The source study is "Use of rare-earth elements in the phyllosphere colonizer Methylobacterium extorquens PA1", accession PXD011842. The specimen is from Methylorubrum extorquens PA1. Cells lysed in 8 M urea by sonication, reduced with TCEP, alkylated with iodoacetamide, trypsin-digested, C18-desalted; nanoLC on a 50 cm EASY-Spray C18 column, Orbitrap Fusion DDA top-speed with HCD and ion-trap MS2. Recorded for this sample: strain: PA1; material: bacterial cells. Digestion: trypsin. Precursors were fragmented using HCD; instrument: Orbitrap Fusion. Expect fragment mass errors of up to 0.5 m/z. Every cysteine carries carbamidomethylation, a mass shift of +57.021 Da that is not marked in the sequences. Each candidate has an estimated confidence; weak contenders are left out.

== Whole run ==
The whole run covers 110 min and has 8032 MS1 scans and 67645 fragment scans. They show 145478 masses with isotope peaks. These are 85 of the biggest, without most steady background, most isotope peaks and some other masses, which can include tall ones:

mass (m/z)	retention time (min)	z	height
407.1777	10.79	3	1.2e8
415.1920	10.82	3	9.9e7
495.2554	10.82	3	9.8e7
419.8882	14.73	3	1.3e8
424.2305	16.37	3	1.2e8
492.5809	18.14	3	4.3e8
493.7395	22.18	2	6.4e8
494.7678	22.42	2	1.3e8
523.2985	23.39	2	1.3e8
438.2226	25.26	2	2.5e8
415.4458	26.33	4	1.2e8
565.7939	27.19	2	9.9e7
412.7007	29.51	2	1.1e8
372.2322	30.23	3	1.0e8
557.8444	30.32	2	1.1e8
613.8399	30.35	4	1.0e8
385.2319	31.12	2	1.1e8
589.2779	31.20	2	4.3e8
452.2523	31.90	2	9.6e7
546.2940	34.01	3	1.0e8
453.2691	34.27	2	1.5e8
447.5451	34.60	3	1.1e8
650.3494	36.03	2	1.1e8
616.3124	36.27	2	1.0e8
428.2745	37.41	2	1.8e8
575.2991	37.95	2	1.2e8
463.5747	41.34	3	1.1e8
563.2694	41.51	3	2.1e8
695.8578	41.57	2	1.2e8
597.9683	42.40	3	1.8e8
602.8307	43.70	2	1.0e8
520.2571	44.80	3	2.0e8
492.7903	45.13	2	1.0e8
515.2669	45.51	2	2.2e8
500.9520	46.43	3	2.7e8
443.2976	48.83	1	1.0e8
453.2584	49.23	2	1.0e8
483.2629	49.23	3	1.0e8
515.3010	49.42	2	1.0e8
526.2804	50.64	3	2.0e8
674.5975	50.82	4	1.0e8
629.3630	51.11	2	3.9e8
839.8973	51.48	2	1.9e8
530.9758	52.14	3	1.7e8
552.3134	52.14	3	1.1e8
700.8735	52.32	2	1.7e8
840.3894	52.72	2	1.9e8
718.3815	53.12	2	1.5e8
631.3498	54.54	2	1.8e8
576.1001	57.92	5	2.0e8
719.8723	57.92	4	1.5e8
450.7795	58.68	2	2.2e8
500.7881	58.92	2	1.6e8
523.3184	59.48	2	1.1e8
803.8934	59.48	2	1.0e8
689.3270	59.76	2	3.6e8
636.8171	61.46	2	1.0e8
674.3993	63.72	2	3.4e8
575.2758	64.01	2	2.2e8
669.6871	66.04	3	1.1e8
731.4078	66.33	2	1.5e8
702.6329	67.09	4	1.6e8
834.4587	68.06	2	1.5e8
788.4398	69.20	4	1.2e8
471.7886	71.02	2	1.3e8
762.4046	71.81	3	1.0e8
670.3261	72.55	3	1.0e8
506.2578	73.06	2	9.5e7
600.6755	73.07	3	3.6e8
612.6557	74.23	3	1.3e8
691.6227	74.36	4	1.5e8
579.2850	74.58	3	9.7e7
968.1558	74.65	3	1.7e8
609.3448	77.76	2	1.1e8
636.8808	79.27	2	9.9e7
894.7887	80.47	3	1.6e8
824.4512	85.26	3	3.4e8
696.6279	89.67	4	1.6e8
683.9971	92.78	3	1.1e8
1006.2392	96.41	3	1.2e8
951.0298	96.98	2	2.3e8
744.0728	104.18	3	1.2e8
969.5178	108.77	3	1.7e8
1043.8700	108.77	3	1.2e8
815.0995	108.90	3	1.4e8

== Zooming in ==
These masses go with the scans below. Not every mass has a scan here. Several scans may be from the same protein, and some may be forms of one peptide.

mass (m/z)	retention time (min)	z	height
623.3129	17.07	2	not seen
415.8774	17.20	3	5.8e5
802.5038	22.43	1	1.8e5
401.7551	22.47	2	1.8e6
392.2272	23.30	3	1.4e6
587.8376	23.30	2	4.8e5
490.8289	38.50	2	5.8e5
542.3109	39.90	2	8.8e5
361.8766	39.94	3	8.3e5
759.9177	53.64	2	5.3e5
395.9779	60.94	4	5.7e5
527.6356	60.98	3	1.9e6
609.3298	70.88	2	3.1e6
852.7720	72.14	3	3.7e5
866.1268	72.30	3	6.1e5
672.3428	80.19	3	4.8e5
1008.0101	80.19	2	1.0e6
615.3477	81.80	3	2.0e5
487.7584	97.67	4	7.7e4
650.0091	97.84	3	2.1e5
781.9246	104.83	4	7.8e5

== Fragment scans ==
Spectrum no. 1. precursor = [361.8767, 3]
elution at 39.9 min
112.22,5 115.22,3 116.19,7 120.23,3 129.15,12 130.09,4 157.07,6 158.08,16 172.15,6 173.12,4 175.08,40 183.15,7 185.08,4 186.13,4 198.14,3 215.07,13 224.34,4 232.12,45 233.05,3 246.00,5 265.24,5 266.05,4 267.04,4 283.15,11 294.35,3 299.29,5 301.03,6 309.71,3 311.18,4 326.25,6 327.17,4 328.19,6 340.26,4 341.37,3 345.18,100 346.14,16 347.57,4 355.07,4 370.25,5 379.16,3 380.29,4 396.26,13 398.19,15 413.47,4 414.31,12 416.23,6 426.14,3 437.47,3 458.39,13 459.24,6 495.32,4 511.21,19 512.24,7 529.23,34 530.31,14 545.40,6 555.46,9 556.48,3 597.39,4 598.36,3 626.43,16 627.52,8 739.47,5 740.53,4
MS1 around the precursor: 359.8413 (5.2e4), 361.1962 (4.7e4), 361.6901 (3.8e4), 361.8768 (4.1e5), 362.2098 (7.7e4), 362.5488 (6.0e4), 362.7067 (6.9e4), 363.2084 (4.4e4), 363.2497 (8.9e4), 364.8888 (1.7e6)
Suggested sequence: DGKIDPLIGR
Confidence: confident
Source protein: ATP-dependent Clp protease ATP-binding subunit ClpA (clpA, A0A1S1P5W2, Methylorubrum extorquens)
Labelled peaks:
mz,ion
158.08,y1-17
175.08,y1
215.07,y2-17
232.12,y2
283.15,b3-18
301.03,b3
345.18,y3
396.26,b4-18
414.31,b4
458.39,y4
511.21,b5-18
512.24,b5-18 13C
529.23,b5
530.31,b5 13C
555.46,y5
556.48,y5 13C
626.43,b6
627.52,b6 13C
739.47,b7

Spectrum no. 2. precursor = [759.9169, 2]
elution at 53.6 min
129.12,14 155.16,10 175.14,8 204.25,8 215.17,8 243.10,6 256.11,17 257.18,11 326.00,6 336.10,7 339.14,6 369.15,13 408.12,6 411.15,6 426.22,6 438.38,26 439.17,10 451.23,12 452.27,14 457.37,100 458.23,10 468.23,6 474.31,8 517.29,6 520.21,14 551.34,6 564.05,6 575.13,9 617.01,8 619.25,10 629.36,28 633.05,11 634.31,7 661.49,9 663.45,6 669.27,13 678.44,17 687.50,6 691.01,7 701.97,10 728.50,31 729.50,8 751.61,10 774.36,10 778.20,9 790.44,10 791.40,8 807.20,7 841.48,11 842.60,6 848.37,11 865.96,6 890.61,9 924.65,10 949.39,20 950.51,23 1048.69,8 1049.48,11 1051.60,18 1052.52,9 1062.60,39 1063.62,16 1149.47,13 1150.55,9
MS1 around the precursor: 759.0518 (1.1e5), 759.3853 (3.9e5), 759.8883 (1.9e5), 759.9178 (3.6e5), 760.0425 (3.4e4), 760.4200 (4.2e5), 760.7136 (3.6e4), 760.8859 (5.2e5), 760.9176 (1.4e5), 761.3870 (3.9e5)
Suggested sequence: [Gln->pyro-Glu]-QKNNPLLVGDPGVGK
Confidence: confident
Source protein: ATP-dependent Clp protease ATP-binding subunit ClpA (clpA, A0A1S1P5W2, Methylorubrum extorquens)
Labelled peaks:
mz,ion
129.12,y1-18
204.25,y2
336.10,b3-18
451.23,b4-17
457.37,y5
458.23,y5 13C
468.23,b4
474.31,b9^2+
629.36,y7
661.49,b6-17
678.44,b6
728.50,y8
729.50,y8 13C
774.36,b7-17
841.48,y9
842.60,y9 13C
890.61,b8
1051.60,y11
1052.52,y11 13C
1062.60,b10
1063.62,b10 13C

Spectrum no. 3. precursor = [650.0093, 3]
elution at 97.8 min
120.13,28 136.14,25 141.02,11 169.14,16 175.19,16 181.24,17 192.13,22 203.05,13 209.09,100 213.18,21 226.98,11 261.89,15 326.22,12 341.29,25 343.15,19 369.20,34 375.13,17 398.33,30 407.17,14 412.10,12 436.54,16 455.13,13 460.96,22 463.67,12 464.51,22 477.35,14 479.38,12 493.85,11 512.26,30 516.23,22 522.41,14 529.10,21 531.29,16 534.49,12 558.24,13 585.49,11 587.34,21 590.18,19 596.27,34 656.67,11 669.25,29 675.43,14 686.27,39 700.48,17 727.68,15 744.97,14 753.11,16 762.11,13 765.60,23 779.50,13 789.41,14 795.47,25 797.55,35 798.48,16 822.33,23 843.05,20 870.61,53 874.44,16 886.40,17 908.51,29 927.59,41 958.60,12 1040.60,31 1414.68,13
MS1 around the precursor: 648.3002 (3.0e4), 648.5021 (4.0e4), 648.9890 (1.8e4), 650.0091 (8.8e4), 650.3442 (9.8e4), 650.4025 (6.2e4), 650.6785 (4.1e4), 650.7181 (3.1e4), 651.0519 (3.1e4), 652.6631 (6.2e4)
Suggested sequence: AHPDLFNILLQVMDHGK
Confidence: confident
Source protein: ATP-dependent Clp protease ATP-binding subunit ClpA (clpA, A0A1S1P5W2, Methylorubrum extorquens)
Labelled peaks:
mz,ion
120.13,imm F
181.24,a2
209.09,b2
341.29,y3
398.33,b7^2+
464.51,y8^2+
516.23,b5-18
587.34,y5
686.27,y6
795.47,b7
822.33,y14^2+
870.61,y15^2+
908.51,b8
927.59,y8
1040.60,y9
1414.68,y12

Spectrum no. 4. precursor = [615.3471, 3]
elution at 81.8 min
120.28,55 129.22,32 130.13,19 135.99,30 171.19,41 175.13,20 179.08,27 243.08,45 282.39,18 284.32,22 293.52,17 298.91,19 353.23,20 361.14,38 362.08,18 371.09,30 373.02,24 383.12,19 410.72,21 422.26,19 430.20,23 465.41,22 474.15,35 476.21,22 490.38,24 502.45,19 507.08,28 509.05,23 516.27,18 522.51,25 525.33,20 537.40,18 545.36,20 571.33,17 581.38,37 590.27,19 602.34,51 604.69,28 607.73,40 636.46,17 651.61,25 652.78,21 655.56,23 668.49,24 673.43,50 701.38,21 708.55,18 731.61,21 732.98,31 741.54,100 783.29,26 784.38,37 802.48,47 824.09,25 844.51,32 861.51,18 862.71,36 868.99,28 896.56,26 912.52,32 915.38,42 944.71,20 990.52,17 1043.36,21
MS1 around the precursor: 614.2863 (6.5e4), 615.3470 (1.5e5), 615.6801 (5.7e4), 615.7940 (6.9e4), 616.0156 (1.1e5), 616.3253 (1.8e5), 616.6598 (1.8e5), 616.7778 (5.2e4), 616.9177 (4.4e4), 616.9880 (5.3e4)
Suggested sequence: VVDKFVLQLEAQLADR
Confidence: confident
Source protein: ATP-dependent Clp protease ATP-binding subunit ClpA (clpA, A0A1S1P5W2, Methylorubrum extorquens)
Labelled peaks:
mz,ion
120.28,imm F
171.19,a2
175.13,y1
361.14,y3
465.41,b8^2+
474.15,y4
522.51,y9^2+
571.33,b5-18
602.34,y5
673.43,y6
802.48,y7
915.38,y8
1043.36,y9

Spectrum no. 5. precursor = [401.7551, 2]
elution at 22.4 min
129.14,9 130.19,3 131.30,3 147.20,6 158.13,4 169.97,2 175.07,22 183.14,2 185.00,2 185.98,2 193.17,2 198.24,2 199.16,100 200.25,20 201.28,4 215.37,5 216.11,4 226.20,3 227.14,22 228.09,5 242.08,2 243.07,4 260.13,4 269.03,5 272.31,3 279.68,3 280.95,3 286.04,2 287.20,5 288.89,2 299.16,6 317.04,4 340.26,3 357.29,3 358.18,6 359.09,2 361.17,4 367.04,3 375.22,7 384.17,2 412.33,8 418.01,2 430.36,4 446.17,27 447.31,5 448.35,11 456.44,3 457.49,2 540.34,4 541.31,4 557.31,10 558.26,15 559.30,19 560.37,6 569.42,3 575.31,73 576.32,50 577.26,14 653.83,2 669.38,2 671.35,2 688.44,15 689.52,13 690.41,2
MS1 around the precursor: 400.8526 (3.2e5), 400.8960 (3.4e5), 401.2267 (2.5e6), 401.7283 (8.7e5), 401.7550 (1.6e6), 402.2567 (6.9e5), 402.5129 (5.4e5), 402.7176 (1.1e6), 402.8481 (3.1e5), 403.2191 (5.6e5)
Suggested sequence: LIQSTIK
Confidence: fairly confident
Source protein: ATP-dependent Clp protease ATP-binding subunit ClpA (clpA, A0A1S1P5W2, Methylorubrum extorquens)
Labelled peaks:
mz,ion
129.14,y1-18
147.20,y1
199.16,a2
227.14,b2
430.36,y4-18
448.35,y4
559.30,y5-17
560.37,y5-17 13C
689.52,y6
690.41,y6 13C

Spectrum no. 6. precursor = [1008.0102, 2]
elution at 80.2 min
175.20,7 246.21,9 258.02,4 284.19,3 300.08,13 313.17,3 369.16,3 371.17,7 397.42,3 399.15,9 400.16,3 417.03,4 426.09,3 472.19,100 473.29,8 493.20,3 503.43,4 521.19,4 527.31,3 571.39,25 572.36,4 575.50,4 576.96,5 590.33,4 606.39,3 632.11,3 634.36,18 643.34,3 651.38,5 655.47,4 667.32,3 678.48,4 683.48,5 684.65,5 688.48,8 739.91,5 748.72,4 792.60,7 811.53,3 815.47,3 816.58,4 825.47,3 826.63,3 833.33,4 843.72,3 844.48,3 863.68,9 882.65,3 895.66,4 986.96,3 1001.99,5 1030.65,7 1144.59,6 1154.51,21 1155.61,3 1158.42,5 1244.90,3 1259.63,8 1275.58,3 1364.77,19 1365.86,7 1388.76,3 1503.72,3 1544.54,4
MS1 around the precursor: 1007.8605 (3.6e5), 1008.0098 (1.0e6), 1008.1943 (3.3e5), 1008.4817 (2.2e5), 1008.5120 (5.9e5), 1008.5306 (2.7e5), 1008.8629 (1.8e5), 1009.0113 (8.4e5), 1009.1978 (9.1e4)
Suggested sequence: AIDVIDETGASQMLVPEAR
Confidence: confident
Source protein: ATP-dependent Clp protease ATP-binding subunit ClpA (clpA, A0A1S1P5W2, Methylorubrum extorquens)
Labelled peaks:
mz,ion
175.20,y1
246.21,y2
300.08,b3
371.17,a4
399.15,b4
400.16,b4 13C
472.19,y4
473.29,y4 13C
571.39,y5
572.36,y5 13C
667.32,y6-17
815.47,y7
1030.65,y9
1259.63,y12
1388.76,y13
1503.72,y14

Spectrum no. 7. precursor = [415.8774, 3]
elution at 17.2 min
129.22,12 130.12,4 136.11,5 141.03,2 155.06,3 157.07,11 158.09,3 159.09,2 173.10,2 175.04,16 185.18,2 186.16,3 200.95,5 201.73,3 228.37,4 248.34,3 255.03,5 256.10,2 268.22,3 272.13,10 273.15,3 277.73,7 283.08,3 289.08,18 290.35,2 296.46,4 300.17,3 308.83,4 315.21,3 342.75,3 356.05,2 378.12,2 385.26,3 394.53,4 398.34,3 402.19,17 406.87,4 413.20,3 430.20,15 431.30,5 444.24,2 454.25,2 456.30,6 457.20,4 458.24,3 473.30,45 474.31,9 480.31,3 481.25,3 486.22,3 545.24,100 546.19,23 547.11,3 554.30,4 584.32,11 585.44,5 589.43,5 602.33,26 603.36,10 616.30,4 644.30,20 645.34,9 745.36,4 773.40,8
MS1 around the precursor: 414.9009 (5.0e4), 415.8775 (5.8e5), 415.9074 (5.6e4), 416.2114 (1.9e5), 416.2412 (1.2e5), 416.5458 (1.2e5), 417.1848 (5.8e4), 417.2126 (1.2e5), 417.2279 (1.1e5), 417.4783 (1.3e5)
Suggested sequence: RTGDDVEAINR
Confidence: confident
Source protein: ATP-dependent Clp protease ATP-binding subunit ClpA (clpA, A0A1S1P5W2, Methylorubrum extorquens)
Labelled peaks:
mz,ion
157.07,y1-18
175.04,y1
272.13,y2-17
289.08,y2
315.21,b3
385.26,y3-17
402.19,y3 or a4
413.20,b4-17
430.20,b4
431.30,b4 13C
456.30,y4-17
473.30,y4
474.31,y4 13C
545.24,b5 or y10^2+
584.32,y5-18
585.44,y5-18 13C
602.33,y5
603.36,y5 13C
644.30,b6
645.34,b6 13C
773.40,b7

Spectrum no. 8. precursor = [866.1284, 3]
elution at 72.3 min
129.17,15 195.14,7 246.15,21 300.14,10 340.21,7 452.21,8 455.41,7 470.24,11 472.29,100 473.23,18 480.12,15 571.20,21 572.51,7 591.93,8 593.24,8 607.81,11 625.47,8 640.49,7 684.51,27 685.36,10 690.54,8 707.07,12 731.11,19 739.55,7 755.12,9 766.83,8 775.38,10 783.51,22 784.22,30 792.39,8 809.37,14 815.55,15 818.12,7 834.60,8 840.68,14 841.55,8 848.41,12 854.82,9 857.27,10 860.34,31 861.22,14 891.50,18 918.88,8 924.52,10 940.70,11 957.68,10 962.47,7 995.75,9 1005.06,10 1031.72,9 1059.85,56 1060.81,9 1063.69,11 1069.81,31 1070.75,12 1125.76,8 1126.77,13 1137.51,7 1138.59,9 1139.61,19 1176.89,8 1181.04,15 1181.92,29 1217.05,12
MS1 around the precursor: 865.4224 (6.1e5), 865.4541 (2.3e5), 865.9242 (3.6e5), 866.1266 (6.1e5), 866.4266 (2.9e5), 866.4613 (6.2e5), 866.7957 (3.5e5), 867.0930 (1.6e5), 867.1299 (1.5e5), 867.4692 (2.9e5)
Against scan 6, this peptide measures about 581.36 Da heavier. The peaks in common include scan 6's y2, y4, y5 and y7.
Suggested sequence: KLPDKAIDVIDETGASQMLVPEAR
Confidence: fairly confident
Source protein: ATP-dependent Clp protease ATP-binding subunit ClpA (clpA, A0A1S1P5W2, Methylorubrum extorquens)
Labelled peaks:
mz,ion
246.15,y2
455.41,y4-17
472.29,y4
473.23,y4 13C
571.20,y5
625.47,a6
684.51,y6
685.36,y6 13C
739.55,b14-18^2+
784.22,b15^2+
809.37,y15^2+
815.55,y7
860.34,precursor-18^3+
891.50,b17^2+
962.47,b9-18

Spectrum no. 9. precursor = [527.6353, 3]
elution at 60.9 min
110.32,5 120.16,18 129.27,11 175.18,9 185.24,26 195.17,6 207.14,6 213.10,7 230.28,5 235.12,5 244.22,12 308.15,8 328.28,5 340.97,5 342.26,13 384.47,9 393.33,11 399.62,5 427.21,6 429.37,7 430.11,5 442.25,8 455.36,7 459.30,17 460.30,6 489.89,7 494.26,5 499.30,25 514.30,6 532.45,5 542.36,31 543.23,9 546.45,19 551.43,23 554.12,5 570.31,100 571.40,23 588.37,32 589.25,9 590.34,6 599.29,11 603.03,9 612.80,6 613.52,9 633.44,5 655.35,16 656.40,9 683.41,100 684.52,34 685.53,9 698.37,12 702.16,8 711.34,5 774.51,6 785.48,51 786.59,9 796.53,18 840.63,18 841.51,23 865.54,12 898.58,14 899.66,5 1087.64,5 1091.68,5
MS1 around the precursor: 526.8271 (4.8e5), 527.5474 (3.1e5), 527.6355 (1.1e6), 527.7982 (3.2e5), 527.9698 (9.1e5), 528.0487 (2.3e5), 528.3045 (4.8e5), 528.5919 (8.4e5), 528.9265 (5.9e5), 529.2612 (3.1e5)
Suggested sequence: NRLDAIISFGHLPK
Confidence: confident
Source protein: ATP-dependent Clp protease ATP-binding subunit ClpA (clpA, A0A1S1P5W2, Methylorubrum extorquens)
Labelled peaks:
mz,ion
120.16,imm F
244.22,y2
342.26,b6^2+
384.47,y7-18^2+ or b3
393.33,y7^2+
442.25,b8^2+
494.26,y4
499.30,b4
551.43,y5
570.31,b5
571.40,b5 13C
599.29,y11^2+
612.80,b11^2+
683.41,b6
684.52,b6 13C
698.37,y6
785.48,y7
786.59,y7 13C
796.53,b7
865.54,b8-18
898.58,y8
899.66,y8 13C
1087.64,b10

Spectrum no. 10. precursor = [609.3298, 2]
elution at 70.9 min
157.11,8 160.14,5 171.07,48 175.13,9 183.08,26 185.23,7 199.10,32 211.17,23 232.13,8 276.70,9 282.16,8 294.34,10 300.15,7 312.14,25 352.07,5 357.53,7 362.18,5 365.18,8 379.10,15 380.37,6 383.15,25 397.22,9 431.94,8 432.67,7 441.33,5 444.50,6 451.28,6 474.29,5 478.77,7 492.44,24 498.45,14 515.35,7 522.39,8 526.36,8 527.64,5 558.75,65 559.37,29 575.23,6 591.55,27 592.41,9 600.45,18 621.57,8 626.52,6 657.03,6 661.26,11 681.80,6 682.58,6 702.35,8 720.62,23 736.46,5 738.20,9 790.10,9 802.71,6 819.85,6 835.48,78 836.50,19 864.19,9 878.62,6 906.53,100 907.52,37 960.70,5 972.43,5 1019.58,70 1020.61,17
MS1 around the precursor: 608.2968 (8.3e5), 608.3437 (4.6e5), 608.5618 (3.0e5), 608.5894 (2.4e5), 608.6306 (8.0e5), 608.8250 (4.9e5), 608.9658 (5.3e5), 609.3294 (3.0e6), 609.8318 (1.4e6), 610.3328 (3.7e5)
Suggested sequence: TPLADEVLFGR
Confidence: confident
Source protein: ATP-dependent Clp protease ATP-binding subunit ClpA (clpA, A0A1S1P5W2, Methylorubrum extorquens)
Labelled peaks:
mz,ion
157.11,y1-18
171.07,a2
175.13,y1
199.10,b2
232.13,y2
294.34,b3-18
312.14,b3
362.18,y3-17
365.18,b4-18
379.10,y3
383.15,b4
474.29,y4-18
492.44,y4
498.45,b5
558.75,y10^2+
591.55,y5
592.41,y5 13C
600.45,precursor-18^2+
702.35,y6-18
720.62,y6
835.48,y7
836.50,y7 13C
906.53,y8
907.52,y8 13C
1019.58,y9
1020.61,y9 13C

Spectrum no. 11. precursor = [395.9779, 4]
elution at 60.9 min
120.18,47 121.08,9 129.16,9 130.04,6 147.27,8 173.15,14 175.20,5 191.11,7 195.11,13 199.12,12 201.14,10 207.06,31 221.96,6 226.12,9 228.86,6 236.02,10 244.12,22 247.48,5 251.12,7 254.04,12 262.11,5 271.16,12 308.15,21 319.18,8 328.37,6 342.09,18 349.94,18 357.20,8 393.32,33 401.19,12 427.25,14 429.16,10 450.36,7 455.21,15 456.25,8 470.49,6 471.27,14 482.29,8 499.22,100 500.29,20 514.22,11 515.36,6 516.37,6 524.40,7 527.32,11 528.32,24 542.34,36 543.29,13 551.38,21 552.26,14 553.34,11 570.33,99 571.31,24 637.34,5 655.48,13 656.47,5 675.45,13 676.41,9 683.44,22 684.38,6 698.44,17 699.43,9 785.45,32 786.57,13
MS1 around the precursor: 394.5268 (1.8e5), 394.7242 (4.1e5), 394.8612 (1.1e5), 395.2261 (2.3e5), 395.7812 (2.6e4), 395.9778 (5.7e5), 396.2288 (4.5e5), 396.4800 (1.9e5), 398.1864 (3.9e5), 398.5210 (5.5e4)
The same neutral mass as scan 9, at another charge and at about the same time. Shared peaks include that scan's b4, b5, b6, y2, y5, y6, y7 and y7^2+.
Suggested sequence: NRLDAIISFGHLPK
Confidence: confident
Source protein: ATP-dependent Clp protease ATP-binding subunit ClpA (clpA, A0A1S1P5W2, Methylorubrum extorquens)
Labelled peaks:
mz,ion
120.18,imm F
129.16,y1-18
147.27,y1
244.12,y2
271.16,b2
349.94,y6^2+
357.20,y3
393.32,y7^2+
471.27,a4
482.29,b4-17
499.22,b4
500.29,b4 13C
551.38,y5
570.33,b5
571.31,b5 13C
683.44,b6
684.38,b6 13C
698.44,y6
699.43,y6 13C
785.45,y7
786.57,y7 13C

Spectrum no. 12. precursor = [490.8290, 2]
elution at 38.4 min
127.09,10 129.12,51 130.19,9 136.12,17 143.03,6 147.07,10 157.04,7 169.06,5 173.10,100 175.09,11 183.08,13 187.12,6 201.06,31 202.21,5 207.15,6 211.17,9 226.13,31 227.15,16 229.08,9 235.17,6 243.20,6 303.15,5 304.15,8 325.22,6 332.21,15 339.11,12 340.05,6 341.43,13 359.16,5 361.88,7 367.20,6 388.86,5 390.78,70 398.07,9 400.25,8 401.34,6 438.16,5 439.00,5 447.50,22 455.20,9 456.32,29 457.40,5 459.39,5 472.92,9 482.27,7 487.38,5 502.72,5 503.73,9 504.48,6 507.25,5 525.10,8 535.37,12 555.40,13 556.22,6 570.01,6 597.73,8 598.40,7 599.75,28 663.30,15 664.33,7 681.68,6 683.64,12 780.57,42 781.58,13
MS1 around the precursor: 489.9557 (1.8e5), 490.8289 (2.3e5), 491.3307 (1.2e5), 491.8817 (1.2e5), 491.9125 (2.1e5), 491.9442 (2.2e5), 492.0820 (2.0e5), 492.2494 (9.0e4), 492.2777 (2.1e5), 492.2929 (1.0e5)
Suggested sequence: TVPKVPLKV
Confidence: leaning
Source protein: ATP-dependent Clp protease ATP-binding subunit ClpA (clpA, A0A1S1P5W2, Methylorubrum extorquens), if the peptide is right
Labelled peaks:
mz,ion
173.10,a2
183.08,b2-18
201.06,b2
229.08,y2-17 or y4^2+
390.78,y7^2+
456.32,y4
457.40,y4 13C
507.25,b5-18
555.40,y5
556.22,y5 13C
683.64,y6
780.57,y7
781.58,y7 13C

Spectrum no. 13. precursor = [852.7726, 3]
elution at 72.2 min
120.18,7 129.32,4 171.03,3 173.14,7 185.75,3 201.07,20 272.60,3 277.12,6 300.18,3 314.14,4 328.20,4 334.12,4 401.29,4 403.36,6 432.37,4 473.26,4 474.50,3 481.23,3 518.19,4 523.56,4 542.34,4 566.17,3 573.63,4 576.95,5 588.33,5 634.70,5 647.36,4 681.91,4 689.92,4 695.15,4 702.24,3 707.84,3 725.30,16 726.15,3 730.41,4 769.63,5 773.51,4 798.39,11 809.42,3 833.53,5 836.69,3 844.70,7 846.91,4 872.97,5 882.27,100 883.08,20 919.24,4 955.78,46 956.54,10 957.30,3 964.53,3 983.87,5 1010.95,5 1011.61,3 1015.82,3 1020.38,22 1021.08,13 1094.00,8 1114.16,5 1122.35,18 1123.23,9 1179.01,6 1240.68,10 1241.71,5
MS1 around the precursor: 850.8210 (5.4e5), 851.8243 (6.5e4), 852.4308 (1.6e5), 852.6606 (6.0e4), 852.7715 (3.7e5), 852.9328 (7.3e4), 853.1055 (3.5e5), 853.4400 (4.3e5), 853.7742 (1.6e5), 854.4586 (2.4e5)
Suggested sequence: AELGFEFPAGPVTPKPETDVANAAK
Confidence: confident
Source protein: ATP-dependent Clp protease ATP-binding subunit ClpA (clpA, A0A1S1P5W2, Methylorubrum extorquens)
Labelled peaks:
mz,ion
120.18,imm F
173.14,a2
201.07,b2
314.14,b3
403.36,y4
518.19,b5
647.36,b6
769.63,y15^2+
798.39,y16^2+
833.53,y17^2+
882.27,y18^2+
955.78,y19^2+
1020.38,y20^2+
1094.00,y21^2+
1122.35,y22^2+
1240.68,y12
1241.71,y12 13C

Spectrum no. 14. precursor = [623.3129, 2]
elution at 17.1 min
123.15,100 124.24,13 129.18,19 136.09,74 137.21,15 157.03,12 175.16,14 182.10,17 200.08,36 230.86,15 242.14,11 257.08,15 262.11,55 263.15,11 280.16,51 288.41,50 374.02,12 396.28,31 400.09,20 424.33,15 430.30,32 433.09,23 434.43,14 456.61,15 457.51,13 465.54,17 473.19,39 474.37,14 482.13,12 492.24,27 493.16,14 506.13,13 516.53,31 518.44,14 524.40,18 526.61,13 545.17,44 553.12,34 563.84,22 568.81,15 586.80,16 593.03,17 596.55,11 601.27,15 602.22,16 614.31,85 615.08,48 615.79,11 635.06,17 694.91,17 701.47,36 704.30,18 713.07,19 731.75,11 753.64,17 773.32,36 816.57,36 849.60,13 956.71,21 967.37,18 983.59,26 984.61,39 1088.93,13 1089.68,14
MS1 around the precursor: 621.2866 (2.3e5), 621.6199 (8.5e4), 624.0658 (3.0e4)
The same neutral mass as scan 7, at another charge and at about the same time. Recurring here: scan 7's b4, b7, y1, y4 and y5.
Suggested sequence: RTGDDVEAINR
Confidence: confident
Source protein: ATP-dependent Clp protease ATP-binding subunit ClpA (clpA, A0A1S1P5W2, Methylorubrum extorquens)
Labelled peaks:
mz,ion
129.18,a1
157.03,y1-18
175.16,y1
430.30,b4
473.19,y4
474.37,y4 13C
545.17,b5
602.22,y5
614.31,precursor-18^2+
701.47,y6
773.32,b7
816.57,y7
1089.68,y10

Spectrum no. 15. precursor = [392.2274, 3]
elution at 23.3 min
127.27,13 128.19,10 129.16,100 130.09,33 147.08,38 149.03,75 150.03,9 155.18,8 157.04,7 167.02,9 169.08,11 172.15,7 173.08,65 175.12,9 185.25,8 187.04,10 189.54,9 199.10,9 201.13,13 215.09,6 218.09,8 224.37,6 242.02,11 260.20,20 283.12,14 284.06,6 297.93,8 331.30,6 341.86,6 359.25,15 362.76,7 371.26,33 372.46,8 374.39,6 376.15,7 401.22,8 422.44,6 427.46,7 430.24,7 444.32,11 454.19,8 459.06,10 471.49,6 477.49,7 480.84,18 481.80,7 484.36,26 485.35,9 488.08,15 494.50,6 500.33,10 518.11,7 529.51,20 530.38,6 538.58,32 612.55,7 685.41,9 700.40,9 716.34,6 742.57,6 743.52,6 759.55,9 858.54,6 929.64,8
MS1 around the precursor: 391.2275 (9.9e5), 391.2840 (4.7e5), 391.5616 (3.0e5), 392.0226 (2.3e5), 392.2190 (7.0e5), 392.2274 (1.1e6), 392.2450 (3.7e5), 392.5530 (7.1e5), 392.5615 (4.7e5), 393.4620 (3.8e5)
Suggested sequence: TVSKDDAVVLK
Confidence: confident
Source protein: ATP-dependent Clp protease ATP-binding subunit ClpA (clpA, A0A1S1P5W2, Methylorubrum extorquens)
Labelled peaks:
mz,ion
129.16,y1-18
147.08,y1
173.08,a2
201.13,b2
260.20,y2
359.25,y3
371.26,y7-18^2+
444.32,y8^2+
488.08,y9^2+
529.51,y5
530.38,y5 13C
759.55,y7

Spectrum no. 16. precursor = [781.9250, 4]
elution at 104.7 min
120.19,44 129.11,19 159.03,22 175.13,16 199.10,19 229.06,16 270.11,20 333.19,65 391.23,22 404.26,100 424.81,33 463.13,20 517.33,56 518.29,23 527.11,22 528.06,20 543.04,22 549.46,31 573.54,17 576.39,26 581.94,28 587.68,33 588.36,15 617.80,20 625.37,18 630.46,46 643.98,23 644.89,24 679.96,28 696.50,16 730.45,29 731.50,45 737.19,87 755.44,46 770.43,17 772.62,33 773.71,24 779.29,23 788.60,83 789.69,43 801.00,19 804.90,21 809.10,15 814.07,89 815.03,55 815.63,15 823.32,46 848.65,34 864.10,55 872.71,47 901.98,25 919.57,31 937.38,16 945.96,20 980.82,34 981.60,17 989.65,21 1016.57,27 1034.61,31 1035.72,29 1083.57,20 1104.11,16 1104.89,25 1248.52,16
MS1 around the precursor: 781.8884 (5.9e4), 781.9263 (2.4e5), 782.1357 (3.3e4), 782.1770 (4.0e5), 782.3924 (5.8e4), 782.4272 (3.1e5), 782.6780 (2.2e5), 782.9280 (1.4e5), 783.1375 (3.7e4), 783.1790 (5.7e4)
Suggested sequence: KIIQHEVPEVLADATVFSLDMGTLLAGTR
Confidence: confident
Source protein: ATP-dependent Clp protease ATP-binding subunit ClpA (clpA, A0A1S1P5W2, Methylorubrum extorquens)
Labelled peaks:
mz,ion
120.19,imm F
175.13,y1
333.19,y3
404.26,y4
424.81,b7^2+
517.33,y5
518.29,y5 13C
587.68,b10^2+
617.80,y12^2+
630.46,y6
643.98,b11^2+
731.50,y7
737.19,b13^2+
770.43,y8-18
772.62,b14^2+
788.60,y8
789.69,y8 13C
814.07,b15-18^2+
823.32,b15^2+
848.65,b7
872.71,b16^2+
919.57,y9
945.96,b17^2+
980.82,b18-18^2+
989.65,b18^2+
1016.57,y10-18
1034.61,y10
1248.52,b23^2+

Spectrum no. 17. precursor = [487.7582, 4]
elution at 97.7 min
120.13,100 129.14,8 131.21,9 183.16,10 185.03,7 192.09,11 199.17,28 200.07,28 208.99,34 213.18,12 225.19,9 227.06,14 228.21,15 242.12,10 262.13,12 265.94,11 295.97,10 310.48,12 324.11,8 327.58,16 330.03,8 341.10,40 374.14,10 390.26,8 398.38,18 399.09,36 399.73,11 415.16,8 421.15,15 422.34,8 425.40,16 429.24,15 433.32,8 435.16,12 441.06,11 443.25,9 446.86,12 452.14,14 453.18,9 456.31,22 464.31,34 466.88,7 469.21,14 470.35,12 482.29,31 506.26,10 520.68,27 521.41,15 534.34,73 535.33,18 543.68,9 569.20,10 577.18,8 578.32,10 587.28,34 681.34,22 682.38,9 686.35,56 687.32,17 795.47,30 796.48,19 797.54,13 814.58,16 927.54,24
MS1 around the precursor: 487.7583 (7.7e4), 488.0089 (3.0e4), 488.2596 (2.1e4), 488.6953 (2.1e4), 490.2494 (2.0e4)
Same neutral mass as scan 3, in a different charge state and at about the same time. The peaks in common include scan 3's b7, b7^2+, y3, y5, y6, y8 and y8^2+.
Suggested sequence: AHPDLFNILLQVMDHGK
Confidence: confident
Source protein: ATP-dependent Clp protease ATP-binding subunit ClpA (clpA, A0A1S1P5W2, Methylorubrum extorquens)
Labelled peaks:
mz,ion
120.13,imm F
129.14,y1-18
341.10,y3
398.38,b7^2+
421.15,b4
456.31,y4
464.31,y8^2+
534.34,b5
535.33,b5 13C
577.18,y10^2+
587.28,y5
681.34,b6
682.38,b6 13C
686.35,y6
687.32,y6 13C
795.47,b7
796.48,b7 13C
927.54,y8

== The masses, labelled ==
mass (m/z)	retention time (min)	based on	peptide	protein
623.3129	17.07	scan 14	RTGDDVEAINR	clpA
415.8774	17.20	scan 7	RTGDDVEAINR	clpA
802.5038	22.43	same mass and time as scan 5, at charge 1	LIQSTIK	clpA
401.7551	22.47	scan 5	LIQSTIK	clpA
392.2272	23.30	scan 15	TVSKDDAVVLK	clpA
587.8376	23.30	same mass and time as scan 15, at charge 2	TVSKDDAVVLK	clpA
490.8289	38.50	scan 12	TVPKVPLKV (uncertain)	clpA, if the peptide is right
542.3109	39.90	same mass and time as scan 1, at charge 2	DGKIDPLIGR	clpA
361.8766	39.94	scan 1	DGKIDPLIGR	clpA
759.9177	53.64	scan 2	[Gln->pyro-Glu]-QKNNPLLVGDPGVGK	clpA
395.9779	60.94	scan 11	NRLDAIISFGHLPK	clpA
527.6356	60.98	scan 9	NRLDAIISFGHLPK	clpA
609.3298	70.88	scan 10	TPLADEVLFGR	clpA
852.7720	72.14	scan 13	AELGFEFPAGPVTPKPETDVANAAK	clpA
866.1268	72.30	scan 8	KLPDKAIDVIDETGASQMLVPEAR	clpA
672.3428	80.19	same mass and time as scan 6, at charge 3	AIDVIDETGASQMLVPEAR	clpA
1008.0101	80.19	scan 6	AIDVIDETGASQMLVPEAR	clpA
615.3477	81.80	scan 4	VVDKFVLQLEAQLADR	clpA
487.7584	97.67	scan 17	AHPDLFNILLQVMDHGK	clpA
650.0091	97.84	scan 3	AHPDLFNILLQVMDHGK	clpA
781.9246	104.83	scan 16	KIIQHEVPEVLADATVFSLDMGTLLAGTR	clpA

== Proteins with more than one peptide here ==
- Scans 1, 2, 3, 4, 5, 6, 7, 8, 9, 10, 11, 13, 14, 15, 16 and 17: 13 peptides of ATP-dependent Clp protease ATP-binding subunit ClpA (clpA, A0A1S1P5W2, Methylorubrum extorquens). These scans cover residues 196-205, 220-234, 244-272, 407-430, 454-464, 583-599, 638-648, 656-669, 675-690, 721-738 and 761-785 of its 827 residues. Scan 12 may belong here too.